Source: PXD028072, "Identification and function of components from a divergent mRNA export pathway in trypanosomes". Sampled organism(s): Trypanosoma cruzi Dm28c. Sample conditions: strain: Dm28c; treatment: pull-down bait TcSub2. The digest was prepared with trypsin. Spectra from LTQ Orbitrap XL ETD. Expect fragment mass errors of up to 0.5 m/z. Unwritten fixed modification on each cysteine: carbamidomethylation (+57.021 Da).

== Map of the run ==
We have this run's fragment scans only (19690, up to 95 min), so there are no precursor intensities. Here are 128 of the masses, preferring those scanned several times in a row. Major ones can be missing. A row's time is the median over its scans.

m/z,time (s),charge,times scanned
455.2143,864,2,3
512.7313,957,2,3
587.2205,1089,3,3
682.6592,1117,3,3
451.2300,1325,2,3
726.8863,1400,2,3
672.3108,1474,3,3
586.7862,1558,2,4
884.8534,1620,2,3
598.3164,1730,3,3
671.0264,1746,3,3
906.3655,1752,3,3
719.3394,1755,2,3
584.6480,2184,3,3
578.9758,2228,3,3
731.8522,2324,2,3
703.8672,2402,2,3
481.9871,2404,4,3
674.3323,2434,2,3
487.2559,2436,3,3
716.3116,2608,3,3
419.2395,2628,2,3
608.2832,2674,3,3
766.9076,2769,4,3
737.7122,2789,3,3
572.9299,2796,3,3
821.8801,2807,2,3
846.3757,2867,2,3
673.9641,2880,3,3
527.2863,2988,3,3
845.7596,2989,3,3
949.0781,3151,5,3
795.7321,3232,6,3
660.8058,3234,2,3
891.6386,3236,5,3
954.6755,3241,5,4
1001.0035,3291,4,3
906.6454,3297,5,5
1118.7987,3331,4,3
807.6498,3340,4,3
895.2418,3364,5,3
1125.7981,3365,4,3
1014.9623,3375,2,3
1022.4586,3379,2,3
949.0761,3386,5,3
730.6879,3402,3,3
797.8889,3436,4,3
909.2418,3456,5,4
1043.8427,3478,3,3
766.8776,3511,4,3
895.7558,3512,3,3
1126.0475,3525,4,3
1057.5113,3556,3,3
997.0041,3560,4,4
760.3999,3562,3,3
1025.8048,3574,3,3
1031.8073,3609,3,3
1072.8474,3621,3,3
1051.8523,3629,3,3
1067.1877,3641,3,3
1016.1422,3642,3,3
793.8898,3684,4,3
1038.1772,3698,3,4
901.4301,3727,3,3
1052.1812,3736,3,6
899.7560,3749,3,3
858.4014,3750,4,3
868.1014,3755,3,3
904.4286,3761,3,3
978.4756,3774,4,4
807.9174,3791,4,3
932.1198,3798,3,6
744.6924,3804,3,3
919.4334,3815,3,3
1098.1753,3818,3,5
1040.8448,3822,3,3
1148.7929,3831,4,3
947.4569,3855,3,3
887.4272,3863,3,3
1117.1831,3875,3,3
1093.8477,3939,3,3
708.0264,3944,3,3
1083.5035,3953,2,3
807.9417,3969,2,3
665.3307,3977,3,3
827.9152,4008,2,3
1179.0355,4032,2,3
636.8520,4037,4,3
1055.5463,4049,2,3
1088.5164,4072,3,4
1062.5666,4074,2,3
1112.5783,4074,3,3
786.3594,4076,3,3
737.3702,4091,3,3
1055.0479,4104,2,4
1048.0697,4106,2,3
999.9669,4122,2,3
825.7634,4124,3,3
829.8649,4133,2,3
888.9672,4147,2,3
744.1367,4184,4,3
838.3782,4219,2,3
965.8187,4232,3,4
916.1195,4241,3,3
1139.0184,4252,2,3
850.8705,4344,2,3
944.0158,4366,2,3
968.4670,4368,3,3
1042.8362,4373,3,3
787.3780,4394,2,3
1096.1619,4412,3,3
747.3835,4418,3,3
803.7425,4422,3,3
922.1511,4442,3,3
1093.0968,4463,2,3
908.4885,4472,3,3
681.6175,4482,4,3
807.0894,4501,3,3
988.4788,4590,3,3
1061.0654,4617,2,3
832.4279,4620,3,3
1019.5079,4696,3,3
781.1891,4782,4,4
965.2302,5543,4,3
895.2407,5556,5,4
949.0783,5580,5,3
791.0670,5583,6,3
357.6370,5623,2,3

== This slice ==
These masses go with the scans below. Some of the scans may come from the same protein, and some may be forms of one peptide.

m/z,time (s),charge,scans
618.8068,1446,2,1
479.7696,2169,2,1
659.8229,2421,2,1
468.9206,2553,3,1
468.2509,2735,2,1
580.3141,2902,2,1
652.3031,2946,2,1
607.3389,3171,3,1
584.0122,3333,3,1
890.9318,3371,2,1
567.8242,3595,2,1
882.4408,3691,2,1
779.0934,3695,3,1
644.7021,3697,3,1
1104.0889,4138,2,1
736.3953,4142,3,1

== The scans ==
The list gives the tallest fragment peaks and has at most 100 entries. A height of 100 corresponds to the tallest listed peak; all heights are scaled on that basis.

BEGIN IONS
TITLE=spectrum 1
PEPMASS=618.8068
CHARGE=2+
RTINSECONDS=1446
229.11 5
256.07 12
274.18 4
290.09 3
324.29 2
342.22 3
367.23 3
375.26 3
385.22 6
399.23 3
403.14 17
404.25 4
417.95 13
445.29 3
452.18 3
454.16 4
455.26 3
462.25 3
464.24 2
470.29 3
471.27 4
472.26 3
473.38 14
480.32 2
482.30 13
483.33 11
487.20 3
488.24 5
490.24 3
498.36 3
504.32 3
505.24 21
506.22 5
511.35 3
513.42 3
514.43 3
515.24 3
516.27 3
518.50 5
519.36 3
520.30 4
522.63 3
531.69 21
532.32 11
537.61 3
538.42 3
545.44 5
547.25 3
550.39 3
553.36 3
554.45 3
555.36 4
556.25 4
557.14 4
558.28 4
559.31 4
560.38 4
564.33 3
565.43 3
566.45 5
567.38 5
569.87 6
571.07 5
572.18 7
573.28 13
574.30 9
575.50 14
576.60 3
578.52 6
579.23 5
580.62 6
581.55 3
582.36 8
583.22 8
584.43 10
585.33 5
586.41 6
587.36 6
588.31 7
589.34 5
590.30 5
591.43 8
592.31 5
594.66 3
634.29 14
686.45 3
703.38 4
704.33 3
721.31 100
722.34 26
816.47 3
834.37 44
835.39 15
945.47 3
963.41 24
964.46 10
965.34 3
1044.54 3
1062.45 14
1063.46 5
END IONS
Peptide matches:
#1 SSVEISESKDR, confident
Labelled peaks: y2 at 290.09 | y4 at 505.24 | y5 at 634.29 | y6 at 721.31 | y7 at 834.37 | y7^2+ at 417.95 | y8 at 963.41 | y8^2+ at 482.30 | y10^2+ at 575.50 | b3 at 274.18 | b4 at 403.14 | b5 at 516.27 | y4-H2O at 487.20 | y8-H2O^2+ at 473.38 | b3-H2O at 256.07 | b4-H2O at 385.22 | y9^2+ or b10^2+ at 531.69 | b10 or y9 at 1062.45 | b4 iso1 at 404.25 | y4 iso1 at 506.22 | y6 iso1 at 722.34 | y7 iso1 at 835.39 | y8 iso1 at 964.46

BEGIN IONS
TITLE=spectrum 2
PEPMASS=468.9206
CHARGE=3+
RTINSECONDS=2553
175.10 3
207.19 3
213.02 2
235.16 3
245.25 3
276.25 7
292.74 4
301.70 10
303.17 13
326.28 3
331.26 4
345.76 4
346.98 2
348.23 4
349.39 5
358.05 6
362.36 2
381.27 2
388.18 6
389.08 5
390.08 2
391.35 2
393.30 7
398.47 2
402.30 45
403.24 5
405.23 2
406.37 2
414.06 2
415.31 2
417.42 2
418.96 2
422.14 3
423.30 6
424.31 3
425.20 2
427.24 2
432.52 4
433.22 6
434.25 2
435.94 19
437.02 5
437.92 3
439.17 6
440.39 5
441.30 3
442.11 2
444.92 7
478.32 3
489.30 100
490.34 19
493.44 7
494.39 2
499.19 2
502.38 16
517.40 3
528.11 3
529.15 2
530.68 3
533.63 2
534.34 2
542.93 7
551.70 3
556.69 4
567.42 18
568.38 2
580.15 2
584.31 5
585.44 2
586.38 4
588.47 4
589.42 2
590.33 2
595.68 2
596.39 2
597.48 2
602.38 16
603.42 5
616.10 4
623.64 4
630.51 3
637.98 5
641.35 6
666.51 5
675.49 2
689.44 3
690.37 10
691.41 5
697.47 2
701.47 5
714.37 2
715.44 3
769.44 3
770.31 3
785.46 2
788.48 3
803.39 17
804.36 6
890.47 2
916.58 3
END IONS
Peptide matches:
#1 FKDSPDLLSVQR, confident
Labelled peaks: y1 at 175.10 | y2 at 303.17 | y3 at 402.30 | y4 at 489.30 | y5 at 602.38 | y5^2+ at 301.70 | y6 at 715.44 | b2 at 276.25 | b4 at 478.32 | b6 at 690.37 | b7 at 803.39 | b8 at 916.58 | b9^2+ at 502.38 | y3 iso1 at 403.24 | y4 iso1 at 490.34 | y5 iso1 at 603.42 | b6 iso1 at 691.41 | b7 iso1 at 804.36

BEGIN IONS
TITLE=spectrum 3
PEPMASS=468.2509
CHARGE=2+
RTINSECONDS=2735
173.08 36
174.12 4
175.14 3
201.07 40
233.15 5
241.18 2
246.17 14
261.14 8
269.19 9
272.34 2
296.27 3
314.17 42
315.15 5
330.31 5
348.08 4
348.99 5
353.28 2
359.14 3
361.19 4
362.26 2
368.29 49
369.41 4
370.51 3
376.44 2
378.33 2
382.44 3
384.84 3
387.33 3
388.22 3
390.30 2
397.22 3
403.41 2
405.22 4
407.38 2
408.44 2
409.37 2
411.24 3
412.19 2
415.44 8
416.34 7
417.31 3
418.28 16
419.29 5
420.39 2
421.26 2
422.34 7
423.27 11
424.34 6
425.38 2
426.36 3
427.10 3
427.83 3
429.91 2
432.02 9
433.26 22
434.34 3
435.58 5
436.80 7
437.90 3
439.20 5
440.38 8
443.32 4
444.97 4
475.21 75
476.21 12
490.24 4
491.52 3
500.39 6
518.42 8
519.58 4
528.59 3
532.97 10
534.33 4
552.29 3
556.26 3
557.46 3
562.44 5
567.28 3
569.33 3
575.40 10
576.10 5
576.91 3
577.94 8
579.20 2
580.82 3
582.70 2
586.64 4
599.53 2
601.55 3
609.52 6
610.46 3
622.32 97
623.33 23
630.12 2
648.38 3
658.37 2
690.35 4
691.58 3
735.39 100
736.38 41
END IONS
Peptide matches:
#1 SILFGGDAR, confident
Labelled peaks: y2 at 246.17 | y3 at 361.19 | y4 at 418.28 | y5 at 475.21 | y6 at 622.32 | y7 at 735.39 | y7^2+ at 368.29 | b2 at 201.07 | b3 at 314.17 | b5 at 518.42 | b6 at 575.40 | b7 at 690.35 | b3-H2O at 296.27 | b4-H2O at 443.32 | a2 at 173.08 | a4 at 433.26 | y4 iso1 at 419.29 | y5 iso1 at 476.21 | y6 iso1 at 623.33 | y7 iso1 at 736.38

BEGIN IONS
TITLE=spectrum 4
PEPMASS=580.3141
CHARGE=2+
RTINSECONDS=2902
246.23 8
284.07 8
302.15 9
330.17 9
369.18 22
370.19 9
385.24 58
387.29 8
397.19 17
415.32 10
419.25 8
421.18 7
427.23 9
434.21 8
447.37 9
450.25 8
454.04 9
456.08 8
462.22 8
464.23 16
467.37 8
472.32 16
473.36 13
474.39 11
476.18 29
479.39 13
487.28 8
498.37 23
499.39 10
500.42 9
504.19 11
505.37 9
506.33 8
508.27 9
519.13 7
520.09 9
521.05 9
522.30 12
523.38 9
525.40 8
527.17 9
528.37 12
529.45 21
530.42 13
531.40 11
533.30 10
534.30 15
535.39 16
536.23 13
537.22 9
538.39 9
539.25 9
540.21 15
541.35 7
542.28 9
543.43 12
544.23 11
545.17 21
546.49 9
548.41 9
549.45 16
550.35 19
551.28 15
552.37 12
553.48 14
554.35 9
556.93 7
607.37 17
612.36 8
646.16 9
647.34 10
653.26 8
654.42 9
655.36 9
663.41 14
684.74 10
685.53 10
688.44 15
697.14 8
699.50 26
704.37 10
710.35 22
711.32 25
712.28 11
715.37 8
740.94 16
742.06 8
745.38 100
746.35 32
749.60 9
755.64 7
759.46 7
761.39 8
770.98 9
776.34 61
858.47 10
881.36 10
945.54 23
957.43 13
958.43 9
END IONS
Peptide matches:
#1 VDSIGLVDDVK, confident
Labelled peaks: y2 at 246.23 | y4 at 476.18 | y6 at 688.44 | y7 at 745.38 | y8 at 858.47 | y9 at 945.54 | b3 at 302.15 | b4 at 415.32 | b5 at 472.32 | b4-H2O at 397.19 | y7 iso1 at 746.35

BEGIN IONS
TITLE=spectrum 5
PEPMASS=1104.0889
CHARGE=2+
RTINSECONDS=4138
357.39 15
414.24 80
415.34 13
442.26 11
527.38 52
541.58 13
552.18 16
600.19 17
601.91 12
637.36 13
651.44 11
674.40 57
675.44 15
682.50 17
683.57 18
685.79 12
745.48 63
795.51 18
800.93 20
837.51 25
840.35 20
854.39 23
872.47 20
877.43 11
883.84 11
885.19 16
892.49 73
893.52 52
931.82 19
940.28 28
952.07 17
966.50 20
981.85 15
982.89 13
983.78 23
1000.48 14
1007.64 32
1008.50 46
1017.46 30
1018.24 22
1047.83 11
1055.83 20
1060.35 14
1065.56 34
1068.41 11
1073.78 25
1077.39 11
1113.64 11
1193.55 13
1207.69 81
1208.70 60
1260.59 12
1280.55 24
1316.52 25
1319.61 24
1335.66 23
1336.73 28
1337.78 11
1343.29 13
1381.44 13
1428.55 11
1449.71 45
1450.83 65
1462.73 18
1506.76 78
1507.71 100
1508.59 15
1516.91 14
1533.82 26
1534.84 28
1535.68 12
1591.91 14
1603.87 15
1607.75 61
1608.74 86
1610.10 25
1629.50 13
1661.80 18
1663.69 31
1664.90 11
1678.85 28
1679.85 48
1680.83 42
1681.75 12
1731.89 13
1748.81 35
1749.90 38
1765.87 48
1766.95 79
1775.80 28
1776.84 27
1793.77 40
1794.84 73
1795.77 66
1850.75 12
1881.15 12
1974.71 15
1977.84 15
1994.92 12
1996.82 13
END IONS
Peptide matches:
#1 GVTAISATGNQISDFAFLGPLK, confident
Labelled peaks: y4 at 414.24 | y5 at 527.38 | y6 at 674.40 | y7 at 745.48 | y8 at 892.49 | y9 at 1007.64 | y11 at 1207.69 | y12 at 1335.66 | y13 at 1449.71 | y14 at 1506.76 | y15 at 1607.75 | y16 at 1678.85 | y17 at 1765.87 | b5 at 442.26 | b7 at 600.19 | b10 at 872.47 | b11 at 1000.48 | b12 at 1113.64 | b15 at 1462.73 | b16 at 1533.82 | b18 at 1793.77 | y16-NH3 at 1661.80 | b10-H2O at 854.39 | b18-H2O at 1775.80 | y4 iso1 at 415.34 | y6 iso1 at 675.44 | y8 iso1 at 893.52 | y11 iso1 at 1208.70 | b16 iso1 at 1534.84

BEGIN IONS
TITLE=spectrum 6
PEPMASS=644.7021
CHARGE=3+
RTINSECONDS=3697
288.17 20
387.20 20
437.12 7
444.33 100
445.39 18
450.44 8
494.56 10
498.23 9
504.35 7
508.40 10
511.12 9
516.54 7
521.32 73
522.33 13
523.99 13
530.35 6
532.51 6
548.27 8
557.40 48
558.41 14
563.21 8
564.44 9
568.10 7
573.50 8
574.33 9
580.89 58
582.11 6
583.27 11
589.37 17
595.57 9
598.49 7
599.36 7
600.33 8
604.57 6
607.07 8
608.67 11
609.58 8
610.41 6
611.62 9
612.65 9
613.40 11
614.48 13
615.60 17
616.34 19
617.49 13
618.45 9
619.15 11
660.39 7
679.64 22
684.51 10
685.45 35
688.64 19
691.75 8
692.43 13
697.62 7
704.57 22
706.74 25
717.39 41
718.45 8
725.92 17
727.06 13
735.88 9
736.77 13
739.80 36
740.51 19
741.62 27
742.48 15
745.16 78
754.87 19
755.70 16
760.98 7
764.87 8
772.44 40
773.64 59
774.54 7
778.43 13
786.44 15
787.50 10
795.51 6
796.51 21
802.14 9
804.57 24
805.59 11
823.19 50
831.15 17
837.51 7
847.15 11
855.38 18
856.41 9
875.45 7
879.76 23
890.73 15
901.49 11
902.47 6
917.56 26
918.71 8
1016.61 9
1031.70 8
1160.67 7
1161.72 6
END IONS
Peptide matches:
#1 LPNPVPVSLNESQLGVLR, confident
Labelled peaks: y2 at 288.17 | y3 at 387.20 | y4 at 444.33 | y5 at 557.40 | y6 at 685.45 | y7 at 772.44 | y8 at 901.49 | y9^2+ at 508.40 | b5 at 521.32 | b7 at 717.39 | b9 at 917.56 | b10 at 1031.70 | b10^2+ at 516.54 | b11 at 1160.67 | b11^2+ at 580.89 | b13^2+ at 688.64 | b14^2+ at 745.16 | b15^2+ at 773.64 | b16^2+ at 823.19 | b17^2+ at 879.76 | y11-H2O^2+ at 599.36 | y15-H2O^2+ at 795.51 | b5-NH3 at 504.35 | b6-H2O at 600.33 | b8-H2O at 786.44 | b9-H2O^2+ at 450.44 | b8 or y15^2+ at 804.57 | y4 iso1 at 445.39 | b5 iso1 at 522.33 | y5 iso1 at 558.41 | b7 iso1 at 718.45 | b8-H2O iso1 at 787.50 | y8 iso1 at 902.47 | b9 iso1 at 918.71 | b11 iso1 at 1161.72

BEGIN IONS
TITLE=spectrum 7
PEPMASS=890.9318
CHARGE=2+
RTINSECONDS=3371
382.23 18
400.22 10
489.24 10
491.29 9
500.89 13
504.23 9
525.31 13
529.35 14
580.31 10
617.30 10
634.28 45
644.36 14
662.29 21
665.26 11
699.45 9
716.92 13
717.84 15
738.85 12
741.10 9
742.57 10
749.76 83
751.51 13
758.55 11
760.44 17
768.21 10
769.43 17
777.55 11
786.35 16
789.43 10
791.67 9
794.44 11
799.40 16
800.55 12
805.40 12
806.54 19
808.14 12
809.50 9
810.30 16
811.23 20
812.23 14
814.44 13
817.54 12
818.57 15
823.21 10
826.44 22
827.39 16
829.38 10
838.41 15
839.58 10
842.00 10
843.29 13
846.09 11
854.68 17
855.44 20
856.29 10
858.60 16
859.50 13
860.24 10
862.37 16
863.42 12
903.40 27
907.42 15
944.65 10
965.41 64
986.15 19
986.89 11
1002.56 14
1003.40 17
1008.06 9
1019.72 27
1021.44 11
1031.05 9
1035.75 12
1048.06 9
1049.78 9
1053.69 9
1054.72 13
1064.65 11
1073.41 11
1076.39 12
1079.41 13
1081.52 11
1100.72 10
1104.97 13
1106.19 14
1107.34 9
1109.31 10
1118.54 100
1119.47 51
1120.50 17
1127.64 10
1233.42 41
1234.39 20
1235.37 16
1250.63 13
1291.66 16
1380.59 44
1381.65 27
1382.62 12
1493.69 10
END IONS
Peptide matches:
#1 SAGAIFDPNTGM[Oxidation]LNLSR as its M+1 isotope, fairly confident
#2 SAGAIFDPN[Deamidated]TGM[Oxidation]LNLSR, doubtful
Labelled peaks, taking the likeliest candidate: y4 at 489.24 | y7 at 806.54 | y8 at 907.42 | y9 at 1021.44 | y10 at 1118.54 | y11 at 1233.42 | y12 at 1380.59 | y13 at 1493.69 | b5 at 400.22 | b7 at 662.29 | b13 at 1291.66 | b5-H2O at 382.23 | b6-H2O at 529.35 | b7-H2O at 644.36 | b9-H2O at 855.44 | a7 at 634.28 | b9-H2O iso1 at 856.29 | y10 iso1 at 1119.47 | y11 iso1 at 1234.39 | y12 iso1 at 1381.65

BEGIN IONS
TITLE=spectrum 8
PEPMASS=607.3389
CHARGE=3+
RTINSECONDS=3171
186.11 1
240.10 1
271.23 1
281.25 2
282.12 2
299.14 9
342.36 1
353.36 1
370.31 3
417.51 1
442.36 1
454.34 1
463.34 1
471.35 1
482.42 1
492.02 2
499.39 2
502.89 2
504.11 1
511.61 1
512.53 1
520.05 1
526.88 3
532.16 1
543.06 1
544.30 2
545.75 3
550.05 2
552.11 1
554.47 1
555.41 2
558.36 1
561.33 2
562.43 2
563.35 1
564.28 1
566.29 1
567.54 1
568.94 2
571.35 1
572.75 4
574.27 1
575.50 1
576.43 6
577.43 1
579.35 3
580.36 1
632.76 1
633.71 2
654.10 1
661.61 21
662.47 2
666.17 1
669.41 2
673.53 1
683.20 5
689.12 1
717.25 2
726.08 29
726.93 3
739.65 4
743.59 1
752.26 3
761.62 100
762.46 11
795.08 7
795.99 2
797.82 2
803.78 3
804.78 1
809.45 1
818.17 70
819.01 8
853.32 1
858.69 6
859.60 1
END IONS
Peptide matches:
#1 NALAEGIVAGGGAALLHASK, confident
Labelled peaks: y7 at 739.65 | y12^2+ at 526.88 | y13^2+ at 576.43 | y15^2+ at 661.61 | y16^2+ at 726.08 | y17^2+ at 761.62 | y18^2+ at 818.17 | b3 at 299.14 | b4 at 370.31 | b7 at 669.41 | b3-NH3 at 282.12

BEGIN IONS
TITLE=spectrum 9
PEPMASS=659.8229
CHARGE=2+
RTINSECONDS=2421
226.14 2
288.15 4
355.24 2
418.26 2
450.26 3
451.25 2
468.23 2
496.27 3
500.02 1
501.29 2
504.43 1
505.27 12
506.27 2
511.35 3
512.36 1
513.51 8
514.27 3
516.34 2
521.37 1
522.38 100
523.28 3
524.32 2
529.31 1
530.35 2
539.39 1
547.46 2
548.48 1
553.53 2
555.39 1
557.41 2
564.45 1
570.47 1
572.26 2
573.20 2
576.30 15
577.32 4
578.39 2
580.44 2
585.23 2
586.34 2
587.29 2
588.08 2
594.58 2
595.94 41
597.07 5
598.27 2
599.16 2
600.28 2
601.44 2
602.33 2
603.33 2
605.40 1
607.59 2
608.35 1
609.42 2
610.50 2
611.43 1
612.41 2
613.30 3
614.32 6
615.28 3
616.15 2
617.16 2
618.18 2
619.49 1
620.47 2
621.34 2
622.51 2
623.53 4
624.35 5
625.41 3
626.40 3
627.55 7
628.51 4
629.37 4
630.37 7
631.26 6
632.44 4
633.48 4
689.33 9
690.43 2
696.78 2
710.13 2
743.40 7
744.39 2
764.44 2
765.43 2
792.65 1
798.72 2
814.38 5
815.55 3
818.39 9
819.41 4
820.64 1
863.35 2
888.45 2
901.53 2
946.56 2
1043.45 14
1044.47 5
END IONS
Peptide matches:
#1 GAFPQEIASNER, confident
Labelled peaks: y3 at 418.26 | y4 at 505.27 | y5 at 576.30 | y6 at 689.33 | y7 at 818.39 | y9 at 1043.45 | y9^2+ at 522.38 | y10^2+ at 595.94 | b6 at 630.37 | b7 at 743.40 | b8 at 814.38 | y9-H2O^2+ at 513.51 | b6-NH3 at 613.30 | a6 at 602.33 | y4 iso1 at 506.27 | y5 iso1 at 577.32 | y6 iso1 at 690.43 | b7 iso1 at 744.39 | b8 iso1 at 815.55 | y7 iso1 at 819.41 | y9 iso1 at 1044.47

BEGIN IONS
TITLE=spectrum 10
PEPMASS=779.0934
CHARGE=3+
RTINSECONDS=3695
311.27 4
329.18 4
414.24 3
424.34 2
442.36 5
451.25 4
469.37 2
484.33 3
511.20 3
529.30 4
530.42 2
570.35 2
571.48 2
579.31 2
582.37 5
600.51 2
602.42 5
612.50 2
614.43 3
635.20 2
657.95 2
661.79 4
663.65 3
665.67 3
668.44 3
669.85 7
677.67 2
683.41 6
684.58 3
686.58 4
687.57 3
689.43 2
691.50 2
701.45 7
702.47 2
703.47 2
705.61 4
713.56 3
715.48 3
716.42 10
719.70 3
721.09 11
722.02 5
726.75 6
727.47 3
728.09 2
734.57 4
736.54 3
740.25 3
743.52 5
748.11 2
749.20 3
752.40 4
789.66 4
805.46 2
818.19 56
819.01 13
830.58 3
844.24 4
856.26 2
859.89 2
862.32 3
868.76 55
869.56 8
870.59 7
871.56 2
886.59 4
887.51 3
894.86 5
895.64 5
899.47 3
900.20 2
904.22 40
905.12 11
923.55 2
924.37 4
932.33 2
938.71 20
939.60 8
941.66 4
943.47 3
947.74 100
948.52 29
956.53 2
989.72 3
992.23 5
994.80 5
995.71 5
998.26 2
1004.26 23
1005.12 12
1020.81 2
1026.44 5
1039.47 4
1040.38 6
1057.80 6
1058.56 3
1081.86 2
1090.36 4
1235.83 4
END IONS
Peptide matches:
#1 GVTAISATGNQISDFAFLGPLKK, fairly confident
Labelled peaks: y15^2+ at 818.19 | y16^2+ at 868.76 | y17^2+ at 904.22 | y18^2+ at 947.74 | y19^2+ at 1004.26 | b4 at 329.18 | b5 at 442.36 | b6 at 529.30 | b8 at 701.45 | y18-H2O^2+ at 938.71 | y21-H2O^3+ at 721.09 | b8 iso1 at 702.47

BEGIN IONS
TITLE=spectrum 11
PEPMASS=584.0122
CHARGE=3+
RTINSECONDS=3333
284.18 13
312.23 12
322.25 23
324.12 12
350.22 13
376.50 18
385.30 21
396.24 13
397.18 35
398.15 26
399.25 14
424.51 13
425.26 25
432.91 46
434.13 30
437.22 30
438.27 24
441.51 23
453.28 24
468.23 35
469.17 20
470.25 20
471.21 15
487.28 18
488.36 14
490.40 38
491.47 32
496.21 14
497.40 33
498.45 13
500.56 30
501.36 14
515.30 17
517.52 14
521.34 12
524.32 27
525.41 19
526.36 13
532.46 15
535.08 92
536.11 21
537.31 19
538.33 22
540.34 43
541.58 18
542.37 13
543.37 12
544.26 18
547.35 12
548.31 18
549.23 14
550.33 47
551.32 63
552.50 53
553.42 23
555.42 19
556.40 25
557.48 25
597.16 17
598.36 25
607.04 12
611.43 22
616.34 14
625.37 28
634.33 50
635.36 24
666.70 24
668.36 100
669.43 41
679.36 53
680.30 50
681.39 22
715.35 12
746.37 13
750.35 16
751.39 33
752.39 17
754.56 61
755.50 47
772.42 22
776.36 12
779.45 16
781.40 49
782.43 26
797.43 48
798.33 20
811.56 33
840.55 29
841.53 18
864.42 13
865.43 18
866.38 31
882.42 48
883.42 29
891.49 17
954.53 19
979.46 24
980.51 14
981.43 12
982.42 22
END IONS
Peptide matches:
#1 KLTVLLTALEGADIHR, confident
Labelled peaks: y2 at 312.23 | y3 at 425.26 | y4 at 540.34 | y5 at 611.43 | y6 at 668.36 | y7 at 797.43 | y11^2+ at 598.36 | y15^2+ at 811.56 | b5 at 555.42 | b8 at 840.55 | y6 iso1 at 669.43 | y7 iso1 at 798.33 | b8 iso1 at 841.53

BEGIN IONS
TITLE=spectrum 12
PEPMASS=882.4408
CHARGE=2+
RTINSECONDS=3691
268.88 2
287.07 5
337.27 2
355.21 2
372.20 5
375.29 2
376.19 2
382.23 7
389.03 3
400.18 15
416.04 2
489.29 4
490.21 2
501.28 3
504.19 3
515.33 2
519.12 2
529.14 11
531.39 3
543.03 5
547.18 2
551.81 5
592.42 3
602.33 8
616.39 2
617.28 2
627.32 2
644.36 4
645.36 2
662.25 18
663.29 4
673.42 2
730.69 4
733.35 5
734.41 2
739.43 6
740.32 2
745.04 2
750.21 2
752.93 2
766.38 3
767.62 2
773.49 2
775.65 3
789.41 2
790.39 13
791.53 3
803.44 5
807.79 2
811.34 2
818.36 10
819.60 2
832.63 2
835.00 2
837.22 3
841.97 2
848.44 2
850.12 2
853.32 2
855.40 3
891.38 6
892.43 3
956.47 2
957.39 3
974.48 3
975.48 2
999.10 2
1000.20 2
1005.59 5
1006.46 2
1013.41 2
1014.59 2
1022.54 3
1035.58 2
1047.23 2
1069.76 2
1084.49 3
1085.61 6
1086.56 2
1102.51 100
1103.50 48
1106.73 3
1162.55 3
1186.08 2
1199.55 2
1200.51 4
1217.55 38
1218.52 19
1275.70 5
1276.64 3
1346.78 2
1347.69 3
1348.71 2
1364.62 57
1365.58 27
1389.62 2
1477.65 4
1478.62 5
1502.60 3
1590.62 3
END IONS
Peptide matches:
#1 SAGAIFDPNTGMLNLSR, confident
Labelled peaks: y4 at 489.29 | y5 at 602.33 | y6 at 733.35 | y7 at 790.39 | y8 at 891.38 | y9 at 1005.59 | y10 at 1102.51 | y10^2+ at 551.81 | y11 at 1217.55 | y12 at 1364.62 | y13 at 1477.65 | y13^2+ at 739.43 | y15^2+ at 803.44 | b4 at 287.07 | b5 at 400.18 | b7 at 662.25 | b10 at 974.48 | b12 at 1162.55 | b13 at 1275.70 | b14 at 1389.62 | b15 at 1502.60 | y10-H2O at 1084.49 | y11-NH3 at 1200.51 | y12-NH3 at 1347.69 | b5-H2O at 382.23 | b6-H2O at 529.14 | b7-H2O at 644.36 | b9-H2O at 855.40 | b10-NH3 at 957.39 | b11-H2O at 1013.41 | a5 at 372.20 | b7 iso1 at 663.29 | y6 iso1 at 734.41 | y7 iso1 at 791.53 | y8 iso1 at 892.43 | b10 iso1 at 975.48 | y9 iso1 at 1006.46 | y10 iso1 at 1103.50 | y11 iso1 at 1218.52 | b13 iso1 at 1276.64 | y12-NH3 iso1 at 1348.71 | y12 iso1 at 1365.58

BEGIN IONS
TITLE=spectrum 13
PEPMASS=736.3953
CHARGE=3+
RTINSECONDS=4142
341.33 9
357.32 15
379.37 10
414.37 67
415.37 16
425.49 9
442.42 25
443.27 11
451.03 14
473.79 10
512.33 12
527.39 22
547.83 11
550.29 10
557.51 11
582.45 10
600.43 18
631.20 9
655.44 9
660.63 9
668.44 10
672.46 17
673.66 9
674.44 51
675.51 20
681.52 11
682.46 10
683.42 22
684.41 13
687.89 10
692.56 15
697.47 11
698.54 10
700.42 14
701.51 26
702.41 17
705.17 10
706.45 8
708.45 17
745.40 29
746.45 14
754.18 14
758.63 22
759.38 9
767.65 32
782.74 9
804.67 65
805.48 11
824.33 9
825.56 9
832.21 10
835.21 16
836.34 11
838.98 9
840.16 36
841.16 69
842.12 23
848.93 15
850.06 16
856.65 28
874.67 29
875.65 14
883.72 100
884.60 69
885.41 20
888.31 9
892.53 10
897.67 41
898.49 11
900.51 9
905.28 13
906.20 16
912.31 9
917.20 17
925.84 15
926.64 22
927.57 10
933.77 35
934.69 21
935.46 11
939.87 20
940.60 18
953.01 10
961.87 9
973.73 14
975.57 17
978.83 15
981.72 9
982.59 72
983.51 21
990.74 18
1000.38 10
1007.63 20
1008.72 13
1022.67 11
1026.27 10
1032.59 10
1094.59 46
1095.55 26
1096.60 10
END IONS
Same neutral mass as scan 5, in a different charge state and at about the same time. Shared peaks include that scan's b5, b7, y4, y5, y6, y8 and y9.
Peptide matches:
#1 GVTAISATGNQISDFAFLGPLK, confident
Labelled peaks: y3 at 357.32 | y4 at 414.37 | y5 at 527.39 | y6 at 674.44 | y8 at 892.53 | y9 at 1007.63 | y10 at 1094.59 | y12^2+ at 668.44 | y14^2+ at 754.18 | y15^2+ at 804.67 | y16^2+ at 840.16 | y17^2+ at 883.72 | y19^2+ at 975.57 | y20^2+ at 1026.27 | b5 at 442.42 | b7 at 600.43 | b8 at 701.51 | b12^2+ at 557.51 | b16^2+ at 767.65 | b17^2+ at 841.16 | b18^2+ at 897.67 | y4 iso1 at 415.37 | y6 iso1 at 675.51 | y9 iso1 at 1008.72 | y10 iso1 at 1095.55

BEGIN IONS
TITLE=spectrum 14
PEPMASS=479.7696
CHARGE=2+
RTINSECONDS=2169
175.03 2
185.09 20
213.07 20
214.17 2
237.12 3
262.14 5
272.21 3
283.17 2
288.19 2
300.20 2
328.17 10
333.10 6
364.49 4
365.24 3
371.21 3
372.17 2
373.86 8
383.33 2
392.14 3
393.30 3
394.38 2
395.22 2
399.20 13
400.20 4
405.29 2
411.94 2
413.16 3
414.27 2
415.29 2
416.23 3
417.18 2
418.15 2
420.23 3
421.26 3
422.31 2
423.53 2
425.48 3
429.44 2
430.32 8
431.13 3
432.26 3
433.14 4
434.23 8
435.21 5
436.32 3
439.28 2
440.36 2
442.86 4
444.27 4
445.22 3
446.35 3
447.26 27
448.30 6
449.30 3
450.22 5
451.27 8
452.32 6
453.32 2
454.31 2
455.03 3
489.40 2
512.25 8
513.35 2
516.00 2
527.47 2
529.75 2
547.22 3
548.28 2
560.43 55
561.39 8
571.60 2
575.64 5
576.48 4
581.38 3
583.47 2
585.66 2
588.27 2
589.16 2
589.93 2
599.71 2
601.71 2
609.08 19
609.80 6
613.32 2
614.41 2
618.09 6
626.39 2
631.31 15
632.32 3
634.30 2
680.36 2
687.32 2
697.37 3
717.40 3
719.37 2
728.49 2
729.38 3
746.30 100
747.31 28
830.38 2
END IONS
Peptide matches:
#1 VIDALNASR, confident
Labelled peaks: y1 at 175.03 | y2 at 262.14 | y3 at 333.10 | y4 at 447.26 | y5 at 560.43 | y6 at 631.31 | y7 at 746.30 | y8^2+ at 430.32 | b2 at 213.07 | b3 at 328.17 | b4 at 399.20 | b5 at 512.25 | b6 at 626.39 | b7 at 697.37 | a2 at 185.09 | a3 at 300.20 | b4 iso1 at 400.20 | y4 iso1 at 448.30 | b5 iso1 at 513.35 | y5 iso1 at 561.39 | y6 iso1 at 632.32 | y7 iso1 at 747.31

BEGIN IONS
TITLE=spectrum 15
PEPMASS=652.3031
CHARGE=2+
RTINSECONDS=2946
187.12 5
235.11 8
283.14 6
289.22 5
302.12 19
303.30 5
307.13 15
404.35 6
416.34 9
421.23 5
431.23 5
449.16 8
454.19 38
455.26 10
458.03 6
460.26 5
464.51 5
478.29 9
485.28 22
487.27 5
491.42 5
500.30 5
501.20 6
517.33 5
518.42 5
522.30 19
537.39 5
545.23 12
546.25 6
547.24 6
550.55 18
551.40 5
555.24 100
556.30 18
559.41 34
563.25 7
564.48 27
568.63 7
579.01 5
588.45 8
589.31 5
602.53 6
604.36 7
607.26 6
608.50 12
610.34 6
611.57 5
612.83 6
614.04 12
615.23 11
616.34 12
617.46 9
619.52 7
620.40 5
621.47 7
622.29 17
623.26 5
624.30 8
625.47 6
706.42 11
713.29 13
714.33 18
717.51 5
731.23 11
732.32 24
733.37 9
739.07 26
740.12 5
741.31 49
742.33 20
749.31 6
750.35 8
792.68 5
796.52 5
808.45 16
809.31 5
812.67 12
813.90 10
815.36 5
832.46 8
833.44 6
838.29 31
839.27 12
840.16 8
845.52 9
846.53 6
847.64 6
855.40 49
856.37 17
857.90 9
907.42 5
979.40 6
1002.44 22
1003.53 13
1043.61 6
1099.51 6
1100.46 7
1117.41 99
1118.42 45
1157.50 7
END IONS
Peptide matches:
#1 SVDFNSVTFCK, confident
Labelled peaks: y2 at 307.13 | y3 at 454.19 | y4 at 555.24 | y6 at 741.31 | y7 at 855.40 | y8 at 1002.44 | y9 at 1117.41 | y9^2+ at 559.41 | b2 at 187.12 | b3 at 302.12 | b4 at 449.16 | b5 at 563.25 | b7 at 749.31 | b10 at 1157.50 | y9-H2O at 1099.51 | y9-NH3 at 1100.46 | b4-H2O at 431.23 | b5-H2O at 545.23 | b7-H2O at 731.23 | b7-NH3 at 732.32 | b8-H2O at 832.46 | b9-H2O at 979.40 | a4 at 421.23 | a6 at 622.29 | y3 iso1 at 455.26 | y4 iso1 at 556.30 | b7-NH3 iso1 at 733.37 | y6 iso1 at 742.33 | y7 iso1 at 856.37 | y8 iso1 at 1003.53 | y9 iso1 at 1118.42

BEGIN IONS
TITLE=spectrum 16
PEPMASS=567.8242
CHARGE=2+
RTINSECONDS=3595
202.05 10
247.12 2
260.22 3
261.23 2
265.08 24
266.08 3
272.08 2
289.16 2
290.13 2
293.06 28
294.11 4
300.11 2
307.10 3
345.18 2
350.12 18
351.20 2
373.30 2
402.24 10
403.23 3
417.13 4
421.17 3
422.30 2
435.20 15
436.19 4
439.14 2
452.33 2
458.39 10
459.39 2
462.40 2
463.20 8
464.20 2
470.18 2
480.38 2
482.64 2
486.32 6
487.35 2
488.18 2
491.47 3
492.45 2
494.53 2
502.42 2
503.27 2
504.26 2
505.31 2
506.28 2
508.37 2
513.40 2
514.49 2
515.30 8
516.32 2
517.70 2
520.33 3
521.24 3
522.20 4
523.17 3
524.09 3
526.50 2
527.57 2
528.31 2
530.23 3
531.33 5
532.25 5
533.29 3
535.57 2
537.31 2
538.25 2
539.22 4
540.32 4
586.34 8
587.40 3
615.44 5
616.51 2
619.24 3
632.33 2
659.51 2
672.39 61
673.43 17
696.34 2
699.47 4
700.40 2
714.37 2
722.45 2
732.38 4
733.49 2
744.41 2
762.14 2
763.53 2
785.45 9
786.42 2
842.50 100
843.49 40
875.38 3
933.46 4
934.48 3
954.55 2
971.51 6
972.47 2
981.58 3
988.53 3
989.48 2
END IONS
Peptide matches:
#1 YEGLGELLLK, confident
Labelled peaks: y2 at 260.22 | y4 at 486.32 | y5 at 615.44 | y6 at 672.39 | y7 at 785.45 | y8 at 842.50 | y9 at 971.51 | b2 at 293.06 | b3 at 350.12 | b4 at 463.20 | b5 at 520.33 | b8 at 875.38 | b9 at 988.53 | a2 at 265.08 | a4 at 435.20 | b3 iso1 at 351.20 | b4 iso1 at 464.20 | y4 iso1 at 487.35 | y5 iso1 at 616.51 | y6 iso1 at 673.43 | y7 iso1 at 786.42 | y8 iso1 at 843.49 | y9 iso1 at 972.47

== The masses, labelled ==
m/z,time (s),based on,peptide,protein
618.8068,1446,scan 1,SSVEISESKDR,"Chaperonin HSP60, mitochondrial (V5BX62)"
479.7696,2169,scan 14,VIDALNASR,"Chaperonin HSP60, mitochondrial (V5BX62)"
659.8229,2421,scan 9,GAFPQEIASNER,MEX67-like NTF2-like domain-containing protein (V5BQG4)
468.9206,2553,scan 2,FKDSPDLLSVQR,MEX67-like NTF2-like domain-containing protein (V5BQG4)
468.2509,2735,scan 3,SILFGGDAR,"Chaperonin HSP60, mitochondrial (V5BX62)"
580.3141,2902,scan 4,VDSIGLVDDVK,"Chaperonin HSP60, mitochondrial (V5BX62)"
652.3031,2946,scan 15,SVDFNSVTFCK,MEX67-like NTF2-like domain-containing protein (V5BQG4)
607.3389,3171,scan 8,NALAEGIVAGGGAALLHASK,"Chaperonin HSP60, mitochondrial (V5BX62)"
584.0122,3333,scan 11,KLTVLLTALEGADIHR,MEX67-like NTF2-like domain-containing protein (V5BQG4)
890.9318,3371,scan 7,SAGAIFDPNTGM[Oxidation]LNLSR as its M+1 isotope,MEX67-like NTF2-like domain-containing protein (V5BQG4)
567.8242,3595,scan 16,YEGLGELLLK,MEX67-like NTF2-like domain-containing protein (V5BQG4)
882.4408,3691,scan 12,SAGAIFDPNTGMLNLSR,MEX67-like NTF2-like domain-containing protein (V5BQG4)
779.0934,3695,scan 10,GVTAISATGNQISDFAFLGPLKK,MEX67-like NTF2-like domain-containing protein (V5BQG4)
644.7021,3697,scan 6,LPNPVPVSLNESQLGVLR,MEX67-like NTF2-like domain-containing protein (V5BQG4)
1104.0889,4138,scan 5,GVTAISATGNQISDFAFLGPLK,MEX67-like NTF2-like domain-containing protein (V5BQG4)
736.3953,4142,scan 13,GVTAISATGNQISDFAFLGPLK,MEX67-like NTF2-like domain-containing protein (V5BQG4)

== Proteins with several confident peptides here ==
- Scans 1, 3, 4, 8 and 14: 5 peptides of Chaperonin HSP60, mitochondrial (TCDM_02151, V5BX62). These scans cover residues 15-23, 310-320 and 387-426 of its 534 residues.
- Scans 2, 5, 6, 7, 9, 10, 11, 12, 13, 15 and 16: 9 peptides of MEX67-like NTF2-like domain-containing protein (TCDM_04475, V5BQG4). These scans cover residues 26-37, 86-125, 151-199 and 235-252 of its 530 residues.